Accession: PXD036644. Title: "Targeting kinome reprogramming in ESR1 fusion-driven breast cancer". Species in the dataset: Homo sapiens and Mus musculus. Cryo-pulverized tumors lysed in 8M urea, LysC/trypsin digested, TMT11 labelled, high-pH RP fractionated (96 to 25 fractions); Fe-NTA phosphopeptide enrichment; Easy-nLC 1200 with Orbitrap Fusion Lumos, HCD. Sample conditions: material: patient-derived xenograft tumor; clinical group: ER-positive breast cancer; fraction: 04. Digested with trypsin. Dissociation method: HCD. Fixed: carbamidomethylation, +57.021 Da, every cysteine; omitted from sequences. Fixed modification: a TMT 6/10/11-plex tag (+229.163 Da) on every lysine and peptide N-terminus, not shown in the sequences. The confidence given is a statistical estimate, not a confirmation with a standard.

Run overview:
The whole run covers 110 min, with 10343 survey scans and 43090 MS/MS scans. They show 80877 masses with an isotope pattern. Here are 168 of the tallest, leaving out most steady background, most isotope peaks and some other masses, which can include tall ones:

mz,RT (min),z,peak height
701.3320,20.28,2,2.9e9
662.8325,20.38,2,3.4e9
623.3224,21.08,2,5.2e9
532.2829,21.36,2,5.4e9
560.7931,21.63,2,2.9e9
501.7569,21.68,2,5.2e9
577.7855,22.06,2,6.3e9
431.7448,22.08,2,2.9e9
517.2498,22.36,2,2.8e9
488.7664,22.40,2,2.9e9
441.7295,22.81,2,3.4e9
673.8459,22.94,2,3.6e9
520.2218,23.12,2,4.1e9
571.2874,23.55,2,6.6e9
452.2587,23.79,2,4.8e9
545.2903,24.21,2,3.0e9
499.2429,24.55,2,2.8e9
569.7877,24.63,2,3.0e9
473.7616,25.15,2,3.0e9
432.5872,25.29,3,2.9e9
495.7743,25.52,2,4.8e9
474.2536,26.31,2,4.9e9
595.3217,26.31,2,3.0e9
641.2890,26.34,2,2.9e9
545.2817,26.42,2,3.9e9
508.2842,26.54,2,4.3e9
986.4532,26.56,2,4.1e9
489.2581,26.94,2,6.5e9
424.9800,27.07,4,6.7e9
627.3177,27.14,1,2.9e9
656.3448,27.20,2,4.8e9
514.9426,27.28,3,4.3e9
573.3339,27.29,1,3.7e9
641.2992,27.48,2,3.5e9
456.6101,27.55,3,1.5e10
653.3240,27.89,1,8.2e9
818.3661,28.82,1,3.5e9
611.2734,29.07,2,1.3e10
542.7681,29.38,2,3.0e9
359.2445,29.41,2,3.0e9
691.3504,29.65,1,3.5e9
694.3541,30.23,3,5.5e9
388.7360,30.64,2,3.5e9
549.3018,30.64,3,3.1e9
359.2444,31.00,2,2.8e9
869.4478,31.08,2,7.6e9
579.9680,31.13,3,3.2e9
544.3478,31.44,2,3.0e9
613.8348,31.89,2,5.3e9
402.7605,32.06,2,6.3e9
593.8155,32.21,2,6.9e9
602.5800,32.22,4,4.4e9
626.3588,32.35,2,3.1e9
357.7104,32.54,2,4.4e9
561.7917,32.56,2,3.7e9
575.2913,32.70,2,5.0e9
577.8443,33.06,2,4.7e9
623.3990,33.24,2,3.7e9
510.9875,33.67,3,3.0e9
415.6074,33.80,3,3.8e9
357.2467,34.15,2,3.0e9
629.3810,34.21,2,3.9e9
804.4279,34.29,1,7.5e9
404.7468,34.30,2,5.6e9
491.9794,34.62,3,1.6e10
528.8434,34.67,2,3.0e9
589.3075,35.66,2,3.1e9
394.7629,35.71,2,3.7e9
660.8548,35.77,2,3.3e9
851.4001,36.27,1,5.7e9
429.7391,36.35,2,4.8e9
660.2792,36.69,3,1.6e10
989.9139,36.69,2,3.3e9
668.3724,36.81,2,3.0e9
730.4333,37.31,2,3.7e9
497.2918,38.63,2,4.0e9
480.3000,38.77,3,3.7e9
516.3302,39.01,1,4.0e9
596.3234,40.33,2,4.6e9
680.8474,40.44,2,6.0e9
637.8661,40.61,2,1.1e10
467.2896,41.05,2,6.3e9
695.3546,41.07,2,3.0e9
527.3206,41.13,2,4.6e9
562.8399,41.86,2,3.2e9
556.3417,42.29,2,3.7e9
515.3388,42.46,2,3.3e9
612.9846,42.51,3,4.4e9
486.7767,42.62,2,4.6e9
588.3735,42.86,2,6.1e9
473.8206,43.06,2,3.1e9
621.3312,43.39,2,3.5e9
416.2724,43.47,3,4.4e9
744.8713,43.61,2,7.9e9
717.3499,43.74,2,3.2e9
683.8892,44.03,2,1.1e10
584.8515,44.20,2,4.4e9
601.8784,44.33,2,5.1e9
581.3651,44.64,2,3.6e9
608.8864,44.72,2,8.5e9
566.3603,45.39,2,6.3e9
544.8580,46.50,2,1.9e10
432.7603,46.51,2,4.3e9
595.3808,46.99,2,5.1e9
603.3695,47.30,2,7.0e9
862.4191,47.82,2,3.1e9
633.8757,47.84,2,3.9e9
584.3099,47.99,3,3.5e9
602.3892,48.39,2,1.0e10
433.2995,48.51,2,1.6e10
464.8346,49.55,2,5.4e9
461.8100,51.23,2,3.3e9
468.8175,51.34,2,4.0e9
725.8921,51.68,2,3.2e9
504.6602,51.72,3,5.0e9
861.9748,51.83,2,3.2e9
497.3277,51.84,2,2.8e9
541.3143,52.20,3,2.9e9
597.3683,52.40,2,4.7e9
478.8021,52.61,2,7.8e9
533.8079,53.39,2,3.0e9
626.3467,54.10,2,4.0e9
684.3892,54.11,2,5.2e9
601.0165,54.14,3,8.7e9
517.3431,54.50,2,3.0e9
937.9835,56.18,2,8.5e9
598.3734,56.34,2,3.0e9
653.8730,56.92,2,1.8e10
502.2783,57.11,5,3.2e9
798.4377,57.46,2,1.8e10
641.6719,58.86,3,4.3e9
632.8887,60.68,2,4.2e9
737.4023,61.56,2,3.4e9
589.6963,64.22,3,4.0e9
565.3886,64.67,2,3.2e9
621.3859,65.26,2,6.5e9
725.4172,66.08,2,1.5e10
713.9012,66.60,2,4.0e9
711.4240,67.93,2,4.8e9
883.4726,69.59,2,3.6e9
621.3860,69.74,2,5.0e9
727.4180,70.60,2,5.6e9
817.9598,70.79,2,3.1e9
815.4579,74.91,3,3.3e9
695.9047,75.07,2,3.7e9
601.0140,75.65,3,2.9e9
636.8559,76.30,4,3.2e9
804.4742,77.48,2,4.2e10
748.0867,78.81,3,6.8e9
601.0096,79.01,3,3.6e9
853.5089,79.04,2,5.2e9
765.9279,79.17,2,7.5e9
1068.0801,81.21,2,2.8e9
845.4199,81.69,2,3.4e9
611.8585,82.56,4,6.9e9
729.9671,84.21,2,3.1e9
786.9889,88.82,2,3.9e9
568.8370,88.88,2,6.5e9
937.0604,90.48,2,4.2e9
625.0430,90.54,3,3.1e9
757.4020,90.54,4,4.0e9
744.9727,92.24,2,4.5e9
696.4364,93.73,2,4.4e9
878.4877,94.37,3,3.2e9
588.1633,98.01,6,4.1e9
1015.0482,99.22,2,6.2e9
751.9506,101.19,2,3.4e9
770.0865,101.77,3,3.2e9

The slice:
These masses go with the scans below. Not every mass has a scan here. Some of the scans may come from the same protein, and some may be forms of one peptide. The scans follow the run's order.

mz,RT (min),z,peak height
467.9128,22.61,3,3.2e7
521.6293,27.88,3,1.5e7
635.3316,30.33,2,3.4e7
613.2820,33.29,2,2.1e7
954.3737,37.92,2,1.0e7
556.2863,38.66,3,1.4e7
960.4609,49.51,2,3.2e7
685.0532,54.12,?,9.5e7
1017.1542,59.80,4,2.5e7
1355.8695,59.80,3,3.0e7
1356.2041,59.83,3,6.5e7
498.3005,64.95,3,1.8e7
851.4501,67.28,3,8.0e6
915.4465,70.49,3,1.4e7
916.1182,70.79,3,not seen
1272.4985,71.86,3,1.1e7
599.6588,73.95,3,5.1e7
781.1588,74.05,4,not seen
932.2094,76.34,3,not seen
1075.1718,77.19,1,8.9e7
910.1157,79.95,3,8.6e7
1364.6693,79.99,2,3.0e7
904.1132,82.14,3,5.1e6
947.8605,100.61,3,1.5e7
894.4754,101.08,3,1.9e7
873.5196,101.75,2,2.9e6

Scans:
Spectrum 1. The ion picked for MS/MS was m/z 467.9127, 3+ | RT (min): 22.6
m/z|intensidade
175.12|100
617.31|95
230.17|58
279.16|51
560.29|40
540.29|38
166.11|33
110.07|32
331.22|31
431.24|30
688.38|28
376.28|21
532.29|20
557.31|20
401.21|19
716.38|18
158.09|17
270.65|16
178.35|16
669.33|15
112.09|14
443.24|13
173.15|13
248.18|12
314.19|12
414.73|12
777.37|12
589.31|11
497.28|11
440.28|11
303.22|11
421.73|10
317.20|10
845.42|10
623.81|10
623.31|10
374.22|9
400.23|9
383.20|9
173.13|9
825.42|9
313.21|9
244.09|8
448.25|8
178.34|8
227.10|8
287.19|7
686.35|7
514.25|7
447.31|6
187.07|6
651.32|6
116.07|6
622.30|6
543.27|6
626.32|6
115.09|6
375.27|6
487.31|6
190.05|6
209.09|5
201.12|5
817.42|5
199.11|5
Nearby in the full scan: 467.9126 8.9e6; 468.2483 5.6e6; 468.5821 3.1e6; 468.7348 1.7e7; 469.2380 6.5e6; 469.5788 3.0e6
Annotated peaks: immonium R-NH3 112.09, y1-NH3 158.09, y2++ 166.11, y1 175.12, int(GE) 187.07, int(EP-CO) 199.11, int(EP-H2O) 209.09, int(EP) 227.10, cleaved tag 230.17, int(GGE) 244.09, y4-NH3++ 270.65, y4++ 279.16, y2-H2O 313.21, y2-NH3 314.19, b1 317.20, y2 331.22, b2 374.22, int(PER) 383.20, y7++ 421.73, b3 431.24, y3-NH3 443.24, a4 532.29, y4-NH3 540.29, y10++ 543.27, y4 557.31, b4 560.29, a5 589.31, b5 617.31, y5-NH3 669.33, y5 686.35, a6 688.38, b6 716.38, a7 817.42, y7-NH3 825.42, b7 845.42
Assignment: SGGEGVEPERR (prob. 0.99)
Protein: LIM and SH3 domain protein 1 (Lasp1, Q61792, Mus musculus)

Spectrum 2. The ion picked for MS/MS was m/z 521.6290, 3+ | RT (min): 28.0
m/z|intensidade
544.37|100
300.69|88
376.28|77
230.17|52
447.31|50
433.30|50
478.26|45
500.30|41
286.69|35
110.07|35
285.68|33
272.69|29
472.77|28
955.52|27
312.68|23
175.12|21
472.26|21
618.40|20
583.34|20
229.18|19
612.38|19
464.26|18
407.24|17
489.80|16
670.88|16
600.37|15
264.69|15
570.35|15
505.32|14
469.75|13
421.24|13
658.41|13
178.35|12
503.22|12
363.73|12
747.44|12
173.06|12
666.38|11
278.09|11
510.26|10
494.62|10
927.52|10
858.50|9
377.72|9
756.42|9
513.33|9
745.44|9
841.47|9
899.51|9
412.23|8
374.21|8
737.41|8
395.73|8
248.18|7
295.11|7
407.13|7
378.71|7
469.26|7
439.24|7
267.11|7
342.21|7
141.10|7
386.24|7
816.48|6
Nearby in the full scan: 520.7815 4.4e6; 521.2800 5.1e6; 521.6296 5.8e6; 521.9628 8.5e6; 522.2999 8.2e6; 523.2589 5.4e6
Annotated peaks: cleaved tag 230.17, y3++ 272.69, b3++ 300.69, b4++ 374.21, y1 376.28, y2 447.31, p-CH4SO+++ 500.30, b7++ 510.26, y3 544.37, b3-NH3 583.34, b3 600.37, y4 658.41, y5 745.44, y6 816.48, b6-CH4SO 841.47, y7-CH4SO 899.51, b7-CH4SO 955.52
Assignment: RVDM[+15.9949]ASNPAK (prob. 0.99)
Protein: Tenascin (Tnc, Q80YX1, Mus musculus)

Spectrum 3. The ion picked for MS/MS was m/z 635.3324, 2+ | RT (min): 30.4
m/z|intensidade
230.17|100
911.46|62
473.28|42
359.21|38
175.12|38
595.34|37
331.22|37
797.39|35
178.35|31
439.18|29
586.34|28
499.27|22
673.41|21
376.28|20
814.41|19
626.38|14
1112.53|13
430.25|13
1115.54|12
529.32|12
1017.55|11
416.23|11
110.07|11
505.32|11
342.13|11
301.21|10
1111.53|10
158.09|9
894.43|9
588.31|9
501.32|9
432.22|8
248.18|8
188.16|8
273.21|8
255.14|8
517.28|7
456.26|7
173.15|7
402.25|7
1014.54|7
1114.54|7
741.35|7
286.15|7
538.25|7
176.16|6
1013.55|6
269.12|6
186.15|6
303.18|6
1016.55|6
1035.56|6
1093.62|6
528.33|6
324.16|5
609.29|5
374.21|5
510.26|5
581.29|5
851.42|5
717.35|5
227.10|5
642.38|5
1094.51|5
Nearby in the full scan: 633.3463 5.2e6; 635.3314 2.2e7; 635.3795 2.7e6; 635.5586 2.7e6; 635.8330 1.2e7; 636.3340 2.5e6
Annotated peaks: y1-NH3 158.09, y1 175.12, cleaved tag 230.17, y2-NH3 286.15, y2 303.18, int(PPE) 324.16, a1 331.22, int(PED) 342.13, b1 359.21, y3 374.21, int(PPED) 439.18, b2 456.26, y4 473.28, int(PPEDV) 538.25, y5 588.31, int(PPEDVA) 609.29, y6 717.35, b5 797.39, y7 814.41, y8-NH3 894.43, y8 911.46
Assignment: EPPEDVAQR (prob. 0.99)
Protein: tRNA (guanine(26)-N(2))-dimethyltransferase (TRMT1, Q9NXH9, Homo sapiens)

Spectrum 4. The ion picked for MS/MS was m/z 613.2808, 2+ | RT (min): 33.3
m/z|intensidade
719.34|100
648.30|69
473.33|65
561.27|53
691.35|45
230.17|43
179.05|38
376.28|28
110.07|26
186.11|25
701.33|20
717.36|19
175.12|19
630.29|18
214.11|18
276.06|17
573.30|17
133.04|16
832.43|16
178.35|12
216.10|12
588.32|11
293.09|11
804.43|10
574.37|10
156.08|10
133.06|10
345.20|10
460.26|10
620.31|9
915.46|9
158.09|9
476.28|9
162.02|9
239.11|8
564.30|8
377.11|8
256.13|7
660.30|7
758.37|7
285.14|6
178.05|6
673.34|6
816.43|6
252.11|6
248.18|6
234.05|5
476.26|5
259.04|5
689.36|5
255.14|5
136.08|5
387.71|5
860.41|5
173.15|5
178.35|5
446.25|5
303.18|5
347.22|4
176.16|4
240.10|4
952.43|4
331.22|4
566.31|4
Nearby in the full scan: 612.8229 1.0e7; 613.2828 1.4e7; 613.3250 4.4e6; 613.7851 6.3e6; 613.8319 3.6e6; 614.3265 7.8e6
Annotated peaks: immonium C(cam) 133.04, y1 179.05, cleaved tag 230.17, y2-NH3 276.06, y2 293.09, b1 345.20, y3-NH3 377.11, b2 446.25, b3 561.27, a4 620.31, b4-H2O 630.29, b4 648.30, a5 691.35, b5-H2O 701.33, b5 719.34, a6 804.43, b6 832.43, b7-H2O 915.46
Assignment: DTDSAITNC (prob. 0.99)
Protein: Tenascin (Tnc, Q80YX1, Mus musculus)

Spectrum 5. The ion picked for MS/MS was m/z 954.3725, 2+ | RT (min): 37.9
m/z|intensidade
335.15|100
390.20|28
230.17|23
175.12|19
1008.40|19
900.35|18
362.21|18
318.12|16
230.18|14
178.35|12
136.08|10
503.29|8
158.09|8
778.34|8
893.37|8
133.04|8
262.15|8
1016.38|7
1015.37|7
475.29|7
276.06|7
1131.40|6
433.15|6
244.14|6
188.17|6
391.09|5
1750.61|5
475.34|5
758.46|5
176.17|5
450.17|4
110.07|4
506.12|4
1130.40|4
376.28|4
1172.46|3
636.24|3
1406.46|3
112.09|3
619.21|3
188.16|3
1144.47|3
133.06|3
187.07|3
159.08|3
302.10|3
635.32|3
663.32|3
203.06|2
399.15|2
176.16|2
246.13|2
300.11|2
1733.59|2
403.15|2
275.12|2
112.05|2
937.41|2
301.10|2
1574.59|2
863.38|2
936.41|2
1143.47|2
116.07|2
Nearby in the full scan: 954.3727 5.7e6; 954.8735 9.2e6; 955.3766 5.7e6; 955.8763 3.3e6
Annotated peaks: immonium R-NH3 112.09, immonium C(cam) 133.04, immonium Y 136.08, y1-NH3 158.09, int(TG) 159.08, y1 175.12, int(GE) 187.07, cleaved tag 230.17, int(CD) 276.06, int(GED) 302.10, y2-NH3 318.12, y2 335.15, a1 362.21, b1 390.20, int(CDD) 391.09, int(TGED) 403.15, y3-NH3 433.15, y3 450.17, a2 475.29, b2 503.29, int(CDDD) 506.12, y5-NH3 619.21, a3 635.32, y5 636.24, b3 663.32, b4 778.34, b5 893.37, y7 900.35, b6 1008.40, y8 1015.37, y8 isotope 1016.38, y9 1130.40
Assignment: CICDDDYTGEDCR (prob. 0.99)
Protein: Tenascin (Tnc, Q80YX1, Mus musculus)

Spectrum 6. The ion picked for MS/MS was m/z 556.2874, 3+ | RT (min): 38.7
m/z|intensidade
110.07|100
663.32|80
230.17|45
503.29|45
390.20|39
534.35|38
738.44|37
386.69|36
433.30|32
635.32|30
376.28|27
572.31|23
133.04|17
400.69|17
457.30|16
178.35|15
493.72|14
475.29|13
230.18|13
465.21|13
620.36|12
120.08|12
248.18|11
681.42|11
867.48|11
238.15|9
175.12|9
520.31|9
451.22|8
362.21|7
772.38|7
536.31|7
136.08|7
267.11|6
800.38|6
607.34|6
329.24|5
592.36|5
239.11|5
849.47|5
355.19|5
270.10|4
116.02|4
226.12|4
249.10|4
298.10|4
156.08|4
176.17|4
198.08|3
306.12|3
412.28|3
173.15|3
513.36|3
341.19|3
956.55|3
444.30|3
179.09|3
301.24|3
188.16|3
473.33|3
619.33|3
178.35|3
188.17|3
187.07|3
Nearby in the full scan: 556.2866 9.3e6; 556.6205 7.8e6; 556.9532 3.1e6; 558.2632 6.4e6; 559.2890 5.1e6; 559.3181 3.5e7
Annotated peaks: immonium H 110.07, immonium F 120.08, immonium C(cam) 133.04, int(EG) 187.07, cleaved tag 230.17, int(HE-CO) 239.11, int(HE-H2O) 249.10, int(HE) 267.11, int(CH-CO) 270.10, int(CH) 298.10, a1 362.21, y1 376.28, b1 390.20, b4++ 400.69, y2 433.30, b5++ 465.21, a2 475.29, b6++ 493.72, b2 503.29, y3 534.35, a3 635.32, b3 663.32, y4 681.42, y5 738.44, a4 772.38, b4 800.38, y6-H2O 849.47, y6 867.48
Assignment: CICHEGFTGK (prob. 0.99)
Protein: Tenascin (Tnc, Q80YX1, Mus musculus)

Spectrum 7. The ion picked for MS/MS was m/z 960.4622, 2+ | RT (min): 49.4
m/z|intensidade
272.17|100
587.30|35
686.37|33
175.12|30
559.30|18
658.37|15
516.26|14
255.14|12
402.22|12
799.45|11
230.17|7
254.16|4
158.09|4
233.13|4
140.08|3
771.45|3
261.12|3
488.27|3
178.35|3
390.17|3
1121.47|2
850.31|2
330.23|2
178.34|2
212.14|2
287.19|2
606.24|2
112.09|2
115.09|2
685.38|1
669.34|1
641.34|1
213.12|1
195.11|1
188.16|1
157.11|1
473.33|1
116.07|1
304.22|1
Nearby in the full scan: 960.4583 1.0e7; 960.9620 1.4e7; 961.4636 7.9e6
Annotated peaks: immonium R-NH3 112.09, y1-H2O 157.11, y1-NH3 158.09, y1 175.12, cleaved tag 230.17, int(PY-CO) 233.13, y2-H2O 254.16, y2-NH3 255.14, int(PY) 261.12, y2 272.17, b1 287.19, int(PYE) 390.17, b2 402.22, a3 488.27, b3 516.26, a4 559.30, b4 587.30, int(PYETD) 606.24, a5 658.37, b5-NH3 669.34, b5 686.37, a6 771.45, b6 799.45, y9 1121.47
Assignment: GDNAVIPYETDEDPR (prob. 0.99)
Protein: Rho GTPase-activating protein 35 (ARHGAP35, Q9NRY4, Homo sapiens)

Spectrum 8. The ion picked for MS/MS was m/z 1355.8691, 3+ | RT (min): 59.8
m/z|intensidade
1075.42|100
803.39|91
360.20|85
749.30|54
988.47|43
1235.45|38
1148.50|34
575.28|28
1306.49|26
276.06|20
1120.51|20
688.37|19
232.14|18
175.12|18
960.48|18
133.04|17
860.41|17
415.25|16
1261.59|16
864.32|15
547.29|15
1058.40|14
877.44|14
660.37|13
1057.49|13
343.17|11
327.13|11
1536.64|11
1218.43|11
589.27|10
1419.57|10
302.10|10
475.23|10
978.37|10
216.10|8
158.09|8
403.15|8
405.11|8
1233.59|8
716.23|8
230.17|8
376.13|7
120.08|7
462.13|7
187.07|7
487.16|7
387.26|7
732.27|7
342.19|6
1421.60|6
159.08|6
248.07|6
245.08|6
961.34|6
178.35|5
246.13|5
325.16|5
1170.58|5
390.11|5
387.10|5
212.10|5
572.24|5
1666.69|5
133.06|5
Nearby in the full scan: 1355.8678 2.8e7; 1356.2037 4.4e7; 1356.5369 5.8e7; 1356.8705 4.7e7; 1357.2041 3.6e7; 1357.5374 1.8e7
Annotated peaks: immonium F 120.08, immonium C(cam) 133.04, y1-NH3 158.09, int(TG) 159.08, y1 175.12, int(EG) 187.07, int(PN) 212.10, int(SQ) 216.10, cleaved tag 230.17, y2 232.14, int(DE) 245.08, int(CS) 248.07, int(CD) 276.06, int(DEG) 302.10, int(PND) 327.13, y3-H2O 342.19, y3-NH3 343.17, y3 360.20, int(CSQ) 376.13, int(CDE-H2O) 387.10, a2 387.26, int(NDC) 390.11, int(TGED) 403.15, int(CDE) 405.11, b2 415.25, int(CDEG) 462.13, y4 475.23, int(CPND) 487.16, a3 547.29, y5-NH3 572.24, b3 575.28, y5 589.27, a4 660.37, b4 688.37, int(PNDCND) 716.23, y6-NH3 732.27, y6 749.30, b5 803.39, b6 860.41, y7 864.32, a7 960.48, y8-NH3 961.34, y8 978.37, b7 988.47, y9-NH3 1058.40, y9 1075.42, a8 1120.51, b8 1148.50, y10-NH3 1218.43, a9 1233.59, y10 1235.45, b9 1261.59, y11 1306.49, y12 1419.57, b11 1536.64
Assignment: GQCLDGQCICDEGFTGEDCSQLACPNDCNDQGR (prob. 0.99)
Protein: Tenascin (Tnc, Q80YX1, Mus musculus)

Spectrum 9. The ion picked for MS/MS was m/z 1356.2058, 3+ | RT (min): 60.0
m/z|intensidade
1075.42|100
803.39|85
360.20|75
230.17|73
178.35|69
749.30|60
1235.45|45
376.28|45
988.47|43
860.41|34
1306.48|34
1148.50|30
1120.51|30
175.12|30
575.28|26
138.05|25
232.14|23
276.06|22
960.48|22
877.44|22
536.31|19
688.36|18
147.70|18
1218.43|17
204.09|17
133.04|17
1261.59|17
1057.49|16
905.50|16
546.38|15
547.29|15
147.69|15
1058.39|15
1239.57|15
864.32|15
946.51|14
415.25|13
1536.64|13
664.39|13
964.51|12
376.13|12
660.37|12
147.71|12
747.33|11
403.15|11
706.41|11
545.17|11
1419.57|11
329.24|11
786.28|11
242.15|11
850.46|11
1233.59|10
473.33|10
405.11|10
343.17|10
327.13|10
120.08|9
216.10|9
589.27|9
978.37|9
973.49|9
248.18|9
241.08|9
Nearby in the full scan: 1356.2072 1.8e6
Annotated peaks: immonium F 120.08, immonium C(cam) 133.04, y1 175.12, int(SQ) 216.10, cleaved tag 230.17, y2 232.14, int(QL) 242.15, int(CD) 276.06, int(PND) 327.13, y3-NH3 343.17, y3 360.20, int(CSQ) 376.13, int(TGED) 403.15, int(CDE) 405.11, b2 415.25, a3 547.29, b3 575.28, y5 589.27, a4 660.37, b4 688.36, y6 749.30, b5 803.39, b6 860.41, y7 864.32, a7 960.48, y8 978.37, b7 988.47, y9-NH3 1058.39, y9 1075.42, a8 1120.51, b8 1148.50, y10-NH3 1218.43, a9 1233.59, y10 1235.45, b9 1261.59, y11 1306.48, y12 1419.57, b11 1536.64
Assignment: GQCLDGQCICDEGFTGEDCSQLACPNDCNDQGR via the M+1 peak (prob. 0.98)
Protein: Tenascin (Tnc, Q80YX1, Mus musculus)

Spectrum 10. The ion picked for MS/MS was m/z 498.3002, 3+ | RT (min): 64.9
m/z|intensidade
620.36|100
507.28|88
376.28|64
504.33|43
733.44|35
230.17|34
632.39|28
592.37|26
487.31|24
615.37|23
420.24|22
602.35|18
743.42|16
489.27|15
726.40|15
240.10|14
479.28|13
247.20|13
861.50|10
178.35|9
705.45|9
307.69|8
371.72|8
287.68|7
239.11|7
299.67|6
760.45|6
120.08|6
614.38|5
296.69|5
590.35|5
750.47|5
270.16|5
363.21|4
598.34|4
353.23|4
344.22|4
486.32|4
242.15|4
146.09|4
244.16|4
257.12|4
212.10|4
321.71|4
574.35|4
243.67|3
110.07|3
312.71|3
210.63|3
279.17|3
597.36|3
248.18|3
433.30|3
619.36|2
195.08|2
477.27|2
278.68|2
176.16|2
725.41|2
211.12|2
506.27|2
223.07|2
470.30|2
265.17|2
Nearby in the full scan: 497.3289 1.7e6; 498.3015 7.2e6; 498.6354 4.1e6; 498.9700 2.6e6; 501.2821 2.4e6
Annotated peaks: none made
Assignment: not identified

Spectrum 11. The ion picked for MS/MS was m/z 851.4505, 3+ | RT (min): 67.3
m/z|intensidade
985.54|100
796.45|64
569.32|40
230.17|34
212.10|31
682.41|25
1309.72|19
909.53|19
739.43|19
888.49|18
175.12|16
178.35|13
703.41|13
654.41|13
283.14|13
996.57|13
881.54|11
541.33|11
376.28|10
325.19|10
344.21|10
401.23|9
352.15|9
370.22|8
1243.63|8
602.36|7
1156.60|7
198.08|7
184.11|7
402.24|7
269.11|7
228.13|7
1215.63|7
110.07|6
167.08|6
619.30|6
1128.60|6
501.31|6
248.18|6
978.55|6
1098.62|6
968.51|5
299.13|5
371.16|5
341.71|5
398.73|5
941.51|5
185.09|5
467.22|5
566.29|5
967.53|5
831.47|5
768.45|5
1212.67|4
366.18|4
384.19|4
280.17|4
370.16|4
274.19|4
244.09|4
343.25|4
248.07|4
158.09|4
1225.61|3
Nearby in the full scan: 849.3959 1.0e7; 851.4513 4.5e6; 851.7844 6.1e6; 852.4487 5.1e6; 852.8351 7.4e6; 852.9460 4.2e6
Annotated peaks: y1-NH3 158.09, int(SP-H2O) 167.08, y1 175.12, int(PN-CO) 184.11, int(SP) 185.09, int(PN) 212.10, int(NL) 228.13, cleaved tag 230.17, int(SC) 248.07, y2 274.19, int(PGQ) 283.14, int(SPN) 299.13, int(PNL) 325.19, b1 344.21, int(PGQT) 384.19, b2 401.23, y3 402.24, y4 501.31, a4 541.33, b4 569.32, y5 602.36, a5 654.41, b5 682.41, y6 703.41, b6 739.43, a7 768.45, b7 796.45, y7 831.47, a8 881.54, y8 888.49, b8 909.53, y9-H2O 967.53, y9-NH3 968.51, b9-H2O 978.55, y9 985.54, b9 996.57, y10 1098.62, a10 1128.60, b10 1156.60, y11 1212.67, a11 1215.63, b11-H2O 1225.61, b11 1243.63, y12 1309.72
Assignment: NGPALGGLSCSPNLPGQTTVQVR (prob. 0.99)
Protein: RNA-binding E3 ubiquitin-protein ligase MEX3C (MEX3C, Q5U5Q3, Homo sapiens)

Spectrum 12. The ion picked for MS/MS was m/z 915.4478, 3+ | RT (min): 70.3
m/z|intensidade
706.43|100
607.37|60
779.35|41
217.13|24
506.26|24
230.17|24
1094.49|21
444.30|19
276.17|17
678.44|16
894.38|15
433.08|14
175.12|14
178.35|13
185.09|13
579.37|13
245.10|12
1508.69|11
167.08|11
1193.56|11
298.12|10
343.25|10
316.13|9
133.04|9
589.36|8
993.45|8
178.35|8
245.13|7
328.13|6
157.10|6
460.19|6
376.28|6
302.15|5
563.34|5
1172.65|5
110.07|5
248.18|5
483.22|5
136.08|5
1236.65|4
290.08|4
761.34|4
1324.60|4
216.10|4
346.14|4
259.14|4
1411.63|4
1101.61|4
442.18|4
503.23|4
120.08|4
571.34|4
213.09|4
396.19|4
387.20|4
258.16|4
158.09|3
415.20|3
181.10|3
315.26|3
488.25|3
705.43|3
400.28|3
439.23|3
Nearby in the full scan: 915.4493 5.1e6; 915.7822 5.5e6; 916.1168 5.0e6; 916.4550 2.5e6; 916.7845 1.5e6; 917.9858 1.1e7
Annotated peaks: immonium Y 136.08, int(PS-CO) 157.10, y1-NH3 158.09, int(PS-H2O) 167.08, y1 175.12, int(PS) 185.09, int(TGG) 216.10, cleaved tag 230.17, int(PM[+15.9949]) 245.10, y2-H2O 258.16, y2-NH3 259.14, y2 276.17, int(PSM-H2O) 298.12, a1 315.26, int(PSM) 316.13, int(PM[+15.9949]T-H2O) 328.13, b1 343.25, int(PM[+15.9949]T) 346.14, int(PSMV) 415.20, b2 444.30, int(PM[+15.9949]TGG) 460.19, y4-H2O 488.25, y4 506.26, a3 579.37, b3-H2O 589.36, b3 607.37, a4 678.44, b4 706.43, y7-H2O 761.34, y7 779.35, y8 894.38, y9 993.45, y10 1094.49, b9-CH4SO 1101.61, b10-CH4SO 1172.65, y11 1193.56, b10 1236.65, y12 1324.60, y13 1411.63, y14 1508.69
Assignment: ITYVPM[+15.9949]TGGAPSMVTVDGTDTETR (prob. 0.99)
Protein: Tenascin (Tnc, Q80YX1, Mus musculus)

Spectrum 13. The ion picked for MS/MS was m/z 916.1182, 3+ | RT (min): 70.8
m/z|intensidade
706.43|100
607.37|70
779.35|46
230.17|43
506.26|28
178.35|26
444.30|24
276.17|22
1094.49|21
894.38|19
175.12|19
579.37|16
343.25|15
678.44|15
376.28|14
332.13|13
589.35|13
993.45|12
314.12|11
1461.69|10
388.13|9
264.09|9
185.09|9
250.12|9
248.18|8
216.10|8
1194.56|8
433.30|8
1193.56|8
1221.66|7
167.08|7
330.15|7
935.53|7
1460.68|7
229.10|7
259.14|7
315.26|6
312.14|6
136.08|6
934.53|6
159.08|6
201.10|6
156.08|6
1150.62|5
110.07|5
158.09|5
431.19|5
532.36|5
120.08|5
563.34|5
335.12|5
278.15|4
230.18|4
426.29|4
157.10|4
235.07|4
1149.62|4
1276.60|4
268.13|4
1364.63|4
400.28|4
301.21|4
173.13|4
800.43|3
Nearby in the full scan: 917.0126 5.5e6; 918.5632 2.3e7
Annotated peaks: immonium Y 136.08, int(PS-CO) 157.10, y1-NH3 158.09, int(TG) 159.08, int(PS-H2O) 167.08, y1 175.12, int(PS) 185.09, int(PM-CO) 201.10, int(TGG) 216.10, int(PM) 229.10, cleaved tag 230.17, int(SM[+15.9949]) 235.07, y2-NH3 259.14, y2 276.17, int(PMT-H2O) 312.14, int(PSM[+15.9949]-H2O) 314.12, a1 315.26, int(PMT) 330.15, int(PSM[+15.9949]) 332.13, b1 343.25, b2-H2O 426.29, int(PSM[+15.9949]V) 431.19, b2 444.30, y4 506.26, a3 579.37, b3-H2O 589.35, b3 607.37, a4 678.44, b4 706.43, y7 779.35, y8 894.38, b6 934.53, b6 isotope 935.53, y9 993.45, y10 1094.49, b9 1149.62, b9 isotope 1150.62, y11 1193.56, y11 isotope 1194.56, y12-CH4SO 1276.60, y14-CH4SO 1460.68, y14-CH4SO isotope 1461.69
Assignment: ITYVPMTGGAPSM[+15.9949]VTVDGTDTETR via the M+2 peak (prob. 0.85); ITYVPMTGGAP[+15.9949]SMVTVDGTDTETR via the M+2 peak (prob. 0.10)
Protein: Tenascin (Tnc, Q80YX1, Mus musculus)

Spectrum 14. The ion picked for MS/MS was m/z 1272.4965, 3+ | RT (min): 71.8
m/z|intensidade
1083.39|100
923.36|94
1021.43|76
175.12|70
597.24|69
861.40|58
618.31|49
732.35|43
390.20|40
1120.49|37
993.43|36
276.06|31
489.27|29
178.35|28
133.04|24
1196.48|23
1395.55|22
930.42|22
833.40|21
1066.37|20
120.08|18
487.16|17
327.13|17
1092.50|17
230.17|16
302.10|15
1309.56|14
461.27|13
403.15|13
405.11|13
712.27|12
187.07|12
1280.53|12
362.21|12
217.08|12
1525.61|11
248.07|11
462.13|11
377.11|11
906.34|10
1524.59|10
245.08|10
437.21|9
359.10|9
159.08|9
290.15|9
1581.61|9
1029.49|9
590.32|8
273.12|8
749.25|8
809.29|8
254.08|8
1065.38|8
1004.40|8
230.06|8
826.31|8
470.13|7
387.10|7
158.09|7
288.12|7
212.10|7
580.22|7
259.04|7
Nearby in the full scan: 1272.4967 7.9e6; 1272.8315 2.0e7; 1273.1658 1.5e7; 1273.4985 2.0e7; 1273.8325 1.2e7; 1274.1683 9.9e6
Annotated peaks: immonium F 120.08, immonium C(cam) 133.04, y1-NH3 158.09, int(TG) 159.08, y1 175.12, int(EG) 187.07, int(PN) 212.10, int(SE) 217.08, int(CS-H2O) 230.06, cleaved tag 230.17, int(DE) 245.08, int(CS) 248.07, y2-NH3 273.12, int(CD) 276.06, int(TGE) 288.12, y2 290.15, int(DEG) 302.10, int(PND) 327.13, int(CSE-H2O) 359.10, a1 362.21, int(CSE) 377.11, int(CDE-H2O) 387.10, b1 390.20, int(TGED) 403.15, int(CDE) 405.11, y3 437.21, a2 461.27, int(CDEG) 462.13, int(CPND) 487.16, b2 489.27, y4-NH3 580.22, a3 590.32, y4 597.24, b3 618.31, y5 712.27, b4 732.35, int(PNDCFD) 749.25, y6-NH3 809.29, y6 826.31, a5 833.40, b5 861.40, y7-NH3 906.34, y7 923.36, a6 993.43, b6-NH3 1004.40, b6 1021.43, y8-H2O 1065.38, y8-NH3 1066.37, y8 1083.39, a7 1092.50, b7 1120.49, y9 1196.48, b8 1280.53, y10 1309.56, b9 1395.55, b10 1524.59, b10 isotope 1525.61, b11 1581.61
Assignment: CVENECVCDEGFTGEDCSELICPNDCFDR (prob. 0.99)
Protein: Tenascin (Tnc, Q80YX1, Mus musculus)

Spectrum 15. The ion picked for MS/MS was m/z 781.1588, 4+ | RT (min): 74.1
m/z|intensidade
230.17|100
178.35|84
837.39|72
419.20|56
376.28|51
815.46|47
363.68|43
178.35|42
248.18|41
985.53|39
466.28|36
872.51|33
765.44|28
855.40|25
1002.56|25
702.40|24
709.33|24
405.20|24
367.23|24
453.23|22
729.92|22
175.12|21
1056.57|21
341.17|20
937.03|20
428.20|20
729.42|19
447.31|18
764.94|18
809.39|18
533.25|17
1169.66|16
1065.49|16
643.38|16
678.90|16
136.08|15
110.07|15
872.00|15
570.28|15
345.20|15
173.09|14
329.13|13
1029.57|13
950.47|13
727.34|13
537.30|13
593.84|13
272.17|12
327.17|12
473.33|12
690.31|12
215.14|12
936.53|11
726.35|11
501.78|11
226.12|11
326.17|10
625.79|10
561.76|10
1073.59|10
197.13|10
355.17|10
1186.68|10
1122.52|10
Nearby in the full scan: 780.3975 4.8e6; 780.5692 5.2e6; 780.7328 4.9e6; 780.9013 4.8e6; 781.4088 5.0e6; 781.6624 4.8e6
Annotated peaks: none made
Assignment: unidentified

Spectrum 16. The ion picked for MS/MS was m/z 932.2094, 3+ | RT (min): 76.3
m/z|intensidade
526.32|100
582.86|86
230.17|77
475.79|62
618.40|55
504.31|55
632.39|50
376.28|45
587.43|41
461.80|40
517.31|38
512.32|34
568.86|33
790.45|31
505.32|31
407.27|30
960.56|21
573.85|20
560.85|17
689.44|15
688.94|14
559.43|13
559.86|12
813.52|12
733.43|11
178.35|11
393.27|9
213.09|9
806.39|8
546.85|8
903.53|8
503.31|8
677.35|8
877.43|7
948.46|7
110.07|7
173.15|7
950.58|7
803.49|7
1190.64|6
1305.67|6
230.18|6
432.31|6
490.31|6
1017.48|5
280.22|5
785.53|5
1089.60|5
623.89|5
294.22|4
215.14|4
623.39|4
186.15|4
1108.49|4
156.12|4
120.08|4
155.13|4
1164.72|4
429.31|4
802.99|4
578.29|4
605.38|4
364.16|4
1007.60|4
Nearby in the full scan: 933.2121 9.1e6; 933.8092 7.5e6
Annotated peaks: immonium H 110.07, int(TL) 215.14, cleaved tag 230.17, b1++ 294.22, int(PEH) 364.16, y1 376.28, b3++ 407.27, b4++ 475.79, y2 505.32, b5-H2O++ 517.31, b5++ 526.32, a1 559.43, b6-H2O++ 573.85, int(PEHTL) 578.29, b6++ 582.86, b1 587.43, y3 618.40, b7-H2O++ 623.39, b7-H2O++ isotope 623.89, b7++ 632.39, b8++ 688.94, b8++ isotope 689.44, y4 733.43, a3 785.53, y5 790.45, b10++ 802.99, b10++ isotope 803.49, b3 813.52, y6 903.53, b4 950.58, y7 960.56, y8 1089.60, b6 1164.72, y9 1190.64, y10 1305.67
Assignment: KPEHTLVLLDTEGLGDIEK (prob. 0.99)
Protein: Guanylate-binding protein 2 (GBP2, P32456, Homo sapiens)
Probable second peptide in the scan: MTSQEAACFPDIISGPQQTQK (3+), giving y3 605.38, b4 677.35, b5 806.39, b6 877.43, b7 948.46, b8 1108.49

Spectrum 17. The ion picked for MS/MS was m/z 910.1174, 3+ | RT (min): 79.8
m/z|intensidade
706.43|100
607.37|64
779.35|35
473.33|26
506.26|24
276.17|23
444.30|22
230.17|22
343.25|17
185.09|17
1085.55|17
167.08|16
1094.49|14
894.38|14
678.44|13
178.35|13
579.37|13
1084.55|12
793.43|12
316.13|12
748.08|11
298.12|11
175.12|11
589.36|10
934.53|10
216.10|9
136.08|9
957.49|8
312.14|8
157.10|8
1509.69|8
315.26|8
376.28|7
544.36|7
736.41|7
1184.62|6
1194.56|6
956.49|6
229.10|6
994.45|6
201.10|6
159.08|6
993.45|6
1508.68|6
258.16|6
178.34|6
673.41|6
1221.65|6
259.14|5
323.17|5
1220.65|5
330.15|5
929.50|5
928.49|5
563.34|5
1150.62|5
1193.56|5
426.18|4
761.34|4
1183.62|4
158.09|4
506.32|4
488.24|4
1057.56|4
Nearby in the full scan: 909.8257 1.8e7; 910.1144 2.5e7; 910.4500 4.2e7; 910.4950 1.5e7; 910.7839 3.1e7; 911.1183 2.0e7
Compared with scan 12, the neutral mass is about 15.99 Da lighter. The peaks in common include scan 12's y2, y4, y7, y8, y9, y10, y11 and y14. Shifted by that mass: that scan's b10 to 1220.65.
Annotated peaks: immonium Y 136.08, int(PS-CO) 157.10, y1-NH3 158.09, int(TG) 159.08, int(PS-H2O) 167.08, y1 175.12, int(PS) 185.09, int(PM-CO) 201.10, int(TGG) 216.10, int(PM) 229.10, cleaved tag 230.17, y2-H2O 258.16, y2-NH3 259.14, y2 276.17, int(PSM-H2O) 298.12, int(PMT-H2O) 312.14, a1 315.26, int(PSM) 316.13, int(PMT) 330.15, b1 343.25, b2 444.30, y4-H2O 488.24, y4 506.26, a3 579.37, b3-H2O 589.36, b3 607.37, a4 678.44, b4 706.43, y7-H2O 761.34, y7 779.35, y8 894.38, b6 934.53, y9 993.45, y9 isotope 994.45, y10 1094.49, y11 1193.56, y11 isotope 1194.56, b10 1220.65, b10 isotope 1221.65, y14 1508.68, y14 isotope 1509.69
Assignment: ITYVPMTGGAPSMVTVDGTDTETR (prob. 0.99)
Protein: Tenascin (Tnc, Q80YX1, Mus musculus)
Probable second peptide in the scan: LYTEGYQVPPGATYTAIEAPK (3+), giving y1 376.28, y2 473.33, b2 506.32, y3 544.36, y4 673.41, b4 736.41, b5 793.43, b6 956.49, b7 1084.55, b8 1183.62

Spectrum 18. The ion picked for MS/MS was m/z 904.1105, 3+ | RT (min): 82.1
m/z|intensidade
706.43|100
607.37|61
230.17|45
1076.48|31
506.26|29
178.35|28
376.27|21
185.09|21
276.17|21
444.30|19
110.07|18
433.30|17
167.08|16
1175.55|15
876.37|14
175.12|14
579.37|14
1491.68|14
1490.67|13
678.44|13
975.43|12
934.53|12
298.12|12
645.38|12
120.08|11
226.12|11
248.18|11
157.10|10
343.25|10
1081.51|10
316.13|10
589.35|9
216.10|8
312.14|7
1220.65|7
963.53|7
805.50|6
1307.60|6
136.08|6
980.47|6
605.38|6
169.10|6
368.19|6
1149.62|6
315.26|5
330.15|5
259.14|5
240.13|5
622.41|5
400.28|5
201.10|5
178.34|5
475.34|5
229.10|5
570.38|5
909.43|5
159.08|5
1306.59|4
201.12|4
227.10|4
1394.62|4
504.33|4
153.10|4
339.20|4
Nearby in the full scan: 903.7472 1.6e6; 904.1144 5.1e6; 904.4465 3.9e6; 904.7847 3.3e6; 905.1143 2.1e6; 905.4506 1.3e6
Annotated peaks: immonium Y 136.08, int(PS-CO) 157.10, int(TG) 159.08, int(PS-H2O) 167.08, int(AP) 169.10, y1 175.12, int(PS) 185.09, int(PM-CO) 201.10, int(VT) 201.12, int(TGG) 216.10, int(GAP) 226.12, int(PM) 229.10, cleaved tag 230.17, y2-NH3 259.14, y2 276.17, int(PSM-H2O) 298.12, int(PMT-H2O) 312.14, a1 315.26, int(PSM) 316.13, int(PMT) 330.15, b1 343.25, b2 444.30, y4 506.26, a3 579.37, b3-H2O 589.35, b3 607.37, a4 678.44, b4 706.43, y8 876.37, b6 934.53, y9 975.43, y10 1076.48, b9 1149.62, y11 1175.55, b10 1220.65, y12 1306.59, y12 isotope 1307.60, y14 1490.67, y14 isotope 1491.68
Assignment: ITYVPMTGGAPSMVTVD[-18.0106]GTDTETR (prob. 0.40); ITYVPMTGGAPSMVTVDGTD[-18.0106]TETR (prob. 0.35); ITYVPMTGGAPSMVTVDGT[-18.0106]DTETR (prob. 0.10)
Protein: Tenascin (Tnc, Q80YX1, Mus musculus)

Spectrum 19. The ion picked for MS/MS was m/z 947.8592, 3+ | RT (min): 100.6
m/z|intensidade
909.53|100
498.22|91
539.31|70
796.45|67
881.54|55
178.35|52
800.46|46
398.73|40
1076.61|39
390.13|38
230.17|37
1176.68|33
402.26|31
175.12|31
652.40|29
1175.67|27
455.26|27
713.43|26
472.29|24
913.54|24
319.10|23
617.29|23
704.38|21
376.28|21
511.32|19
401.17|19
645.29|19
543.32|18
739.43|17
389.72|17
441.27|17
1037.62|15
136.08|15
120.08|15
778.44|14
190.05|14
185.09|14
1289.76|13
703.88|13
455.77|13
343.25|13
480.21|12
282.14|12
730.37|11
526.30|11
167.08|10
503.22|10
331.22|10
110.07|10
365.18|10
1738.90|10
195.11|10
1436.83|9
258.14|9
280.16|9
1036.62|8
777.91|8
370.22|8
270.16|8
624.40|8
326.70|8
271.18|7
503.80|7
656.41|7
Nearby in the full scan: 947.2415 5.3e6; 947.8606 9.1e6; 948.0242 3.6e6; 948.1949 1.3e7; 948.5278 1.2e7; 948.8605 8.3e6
Annotated peaks: immonium H 110.07, immonium F 120.08, immonium Y 136.08, int(PS-H2O) 167.08, y1 175.12, int(PS) 185.09, int(PP) 195.11, cleaved tag 230.17, int(ISG) 258.14, b3++ 270.16, y2-NH3 271.18, int(PPS) 282.14, b4++ 326.70, b1 331.22, b5++ 370.22, b6-H2O++ 389.72, b6++ 398.73, int(PSTD) 401.17, b2 402.26, y4-NH3 455.26, y4 472.29, int(PPSTD) 498.22, b8++ 503.80, a3 511.32, y5-NH3 526.30, b3 539.31, y5 543.32, a4 624.40, int(PPSTDF) 645.29, b4 652.40, y6 656.41, b12++ 703.88, b12++ isotope 704.38, y7 713.43, b5 739.43, b6-H2O 778.44, b6 796.45, y8 800.46, a7 881.54, b7 909.53, y9 913.54, y10 1076.61, y11 1175.67, y11 isotope 1176.68
Assignment: TAHISGLPPSTDFIVYLSGLAPSIR (prob. 0.50); TAHISGLPPSTDFIVYLSGIAPSIR (prob. 0.50)
Protein: Tenascin (Tnc, Q80YX1, Mus musculus)

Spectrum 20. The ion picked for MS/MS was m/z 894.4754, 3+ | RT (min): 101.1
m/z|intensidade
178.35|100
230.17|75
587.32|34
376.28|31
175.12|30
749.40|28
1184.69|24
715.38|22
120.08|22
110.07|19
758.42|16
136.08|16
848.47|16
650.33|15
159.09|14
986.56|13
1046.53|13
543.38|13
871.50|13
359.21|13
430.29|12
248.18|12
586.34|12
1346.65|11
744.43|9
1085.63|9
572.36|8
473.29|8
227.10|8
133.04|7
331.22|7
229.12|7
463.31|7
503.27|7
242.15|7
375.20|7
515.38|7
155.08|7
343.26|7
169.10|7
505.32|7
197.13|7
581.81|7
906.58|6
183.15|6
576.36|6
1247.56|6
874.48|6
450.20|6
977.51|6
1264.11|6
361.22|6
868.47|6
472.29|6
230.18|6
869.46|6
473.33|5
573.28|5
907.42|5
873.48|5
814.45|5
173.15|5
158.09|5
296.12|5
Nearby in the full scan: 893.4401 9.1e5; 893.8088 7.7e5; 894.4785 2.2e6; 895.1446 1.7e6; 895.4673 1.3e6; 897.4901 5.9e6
Annotated peaks: immonium H 110.07, immonium C(cam) 133.04, y1-NH3 158.09, y1 175.12, cleaved tag 230.17, b1 331.22, b3 473.29, b4 572.36, y8 744.43, b6 758.42, b7 871.50, y9 873.48, y10 986.56, y20-H2O++ 1046.53, y11 1085.63, b11 1346.65
Assignment: TAAVGEICEEGLHVLEGLAASGLR (prob. 0.90)
Protein: tRNA (guanine(26)-N(2))-dimethyltransferase (TRMT1, Q9NXH9, Homo sapiens)
Probable second peptide in the scan: DAGIEPGPDTYLALLNAYAEK (3+), giving y1 376.28, y2 505.32, y3 576.36, b4 586.34, b5 715.38, b7 869.46

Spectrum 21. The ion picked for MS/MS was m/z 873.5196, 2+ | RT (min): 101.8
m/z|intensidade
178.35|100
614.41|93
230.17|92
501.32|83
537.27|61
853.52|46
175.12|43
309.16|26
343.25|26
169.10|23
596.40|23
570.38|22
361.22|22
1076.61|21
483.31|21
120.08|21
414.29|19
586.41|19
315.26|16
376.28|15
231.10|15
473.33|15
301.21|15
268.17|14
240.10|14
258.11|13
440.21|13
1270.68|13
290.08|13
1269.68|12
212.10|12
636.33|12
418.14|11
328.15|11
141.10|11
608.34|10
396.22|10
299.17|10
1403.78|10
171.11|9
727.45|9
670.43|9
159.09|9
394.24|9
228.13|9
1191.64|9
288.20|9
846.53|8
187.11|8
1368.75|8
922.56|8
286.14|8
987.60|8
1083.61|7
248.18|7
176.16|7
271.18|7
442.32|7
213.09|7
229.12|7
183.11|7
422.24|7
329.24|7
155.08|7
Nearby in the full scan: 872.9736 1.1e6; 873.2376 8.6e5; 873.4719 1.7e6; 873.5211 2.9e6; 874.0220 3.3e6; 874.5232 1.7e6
Annotated peaks: immonium F 120.08, y1 175.12, cleaved tag 230.17, a1 315.26, b1 343.25, y3 361.22, b4 670.43, b5 727.45, b7 987.60, y10 1076.61, y11 1191.64, y13 1403.78
Assignment: LLVDGFLLGIDVSR (prob. 0.99)
Protein: Rho GTPase-activating protein 35 (ARHGAP35, Q9NRY4, Homo sapiens)

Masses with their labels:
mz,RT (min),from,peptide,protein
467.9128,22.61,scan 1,SGGEGVEPERR,Lasp1
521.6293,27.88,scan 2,RVDM[+15.9949]ASNPAK,Tnc
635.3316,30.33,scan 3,EPPEDVAQR,TRMT1
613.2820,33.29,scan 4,DTDSAITNC,Tnc
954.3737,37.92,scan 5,CICDDDYTGEDCR,Tnc
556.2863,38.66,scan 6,CICHEGFTGK,Tnc
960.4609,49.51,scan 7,GDNAVIPYETDEDPR,ARHGAP35
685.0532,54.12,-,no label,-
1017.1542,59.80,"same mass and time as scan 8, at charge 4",GQCLDGQCICDEGFTGEDCSQLACPNDCNDQGR,Tnc
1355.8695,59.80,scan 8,GQCLDGQCICDEGFTGEDCSQLACPNDCNDQGR,Tnc
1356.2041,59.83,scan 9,GQCLDGQCICDEGFTGEDCSQLACPNDCNDQGR via the M+1 peak,Tnc
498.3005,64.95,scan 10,no label,-
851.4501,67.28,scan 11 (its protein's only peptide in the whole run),NGPALGGLSCSPNLPGQTTVQVR,MEX3C (rests on one peptide)
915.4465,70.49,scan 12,ITYVPM[+15.9949]TGGAPSMVTVDGTDTETR,Tnc
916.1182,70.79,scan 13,ITYVPMTGGAPSM[+15.9949]VTVDGTDTETR via the M+2 peak (site uncertain),Tnc
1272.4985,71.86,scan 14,CVENECVCDEGFTGEDCSELICPNDCFDR,Tnc
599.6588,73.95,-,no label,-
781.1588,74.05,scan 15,no label,-
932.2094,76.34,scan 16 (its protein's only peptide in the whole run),KPEHTLVLLDTEGLGDIEK,GBP2 (rests on one peptide)
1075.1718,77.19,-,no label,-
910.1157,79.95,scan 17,ITYVPMTGGAPSMVTVDGTDTETR,Tnc
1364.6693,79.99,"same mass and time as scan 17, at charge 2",ITYVPMTGGAPSMVTVDGTDTETR,Tnc
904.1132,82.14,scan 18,ITYVPMTGGAPSMVTVD[-18.0106]GTDTETR (site uncertain),Tnc
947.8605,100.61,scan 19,TAHISGLPPSTDFIVYLSGLAPSIR (I or L uncertain),Tnc
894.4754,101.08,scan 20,TAAVGEICEEGLHVLEGLAASGLR,TRMT1
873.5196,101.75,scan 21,LLVDGFLLGIDVSR,ARHGAP35

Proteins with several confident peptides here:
- Scans 2, 4, 5, 6, 8, 9, 12, 13, 14, 17, 18 and 19: 8 peptides of Tenascin (Tnc, Q80YX1, Mus musculus). These scans cover residues 198-230, 294-322, 485-497, 547-556, 877-886, 1401-1425, 1651-1674 and 2037-2045 of its 2110 residues.
- Scans 3 and 20: 2 peptides of tRNA (guanine(26)-N(2))-dimethyltransferase (TRMT1, Q9NXH9, Homo sapiens). These scans cover residues 143-166 and 589-597 of its 659 residues.
- Scans 7 and 21: 2 peptides of Rho GTPase-activating protein 35 (ARHGAP35, Q9NRY4, Homo sapiens). These scans cover residues 155-168 and 1200-1214 of its 1499 residues.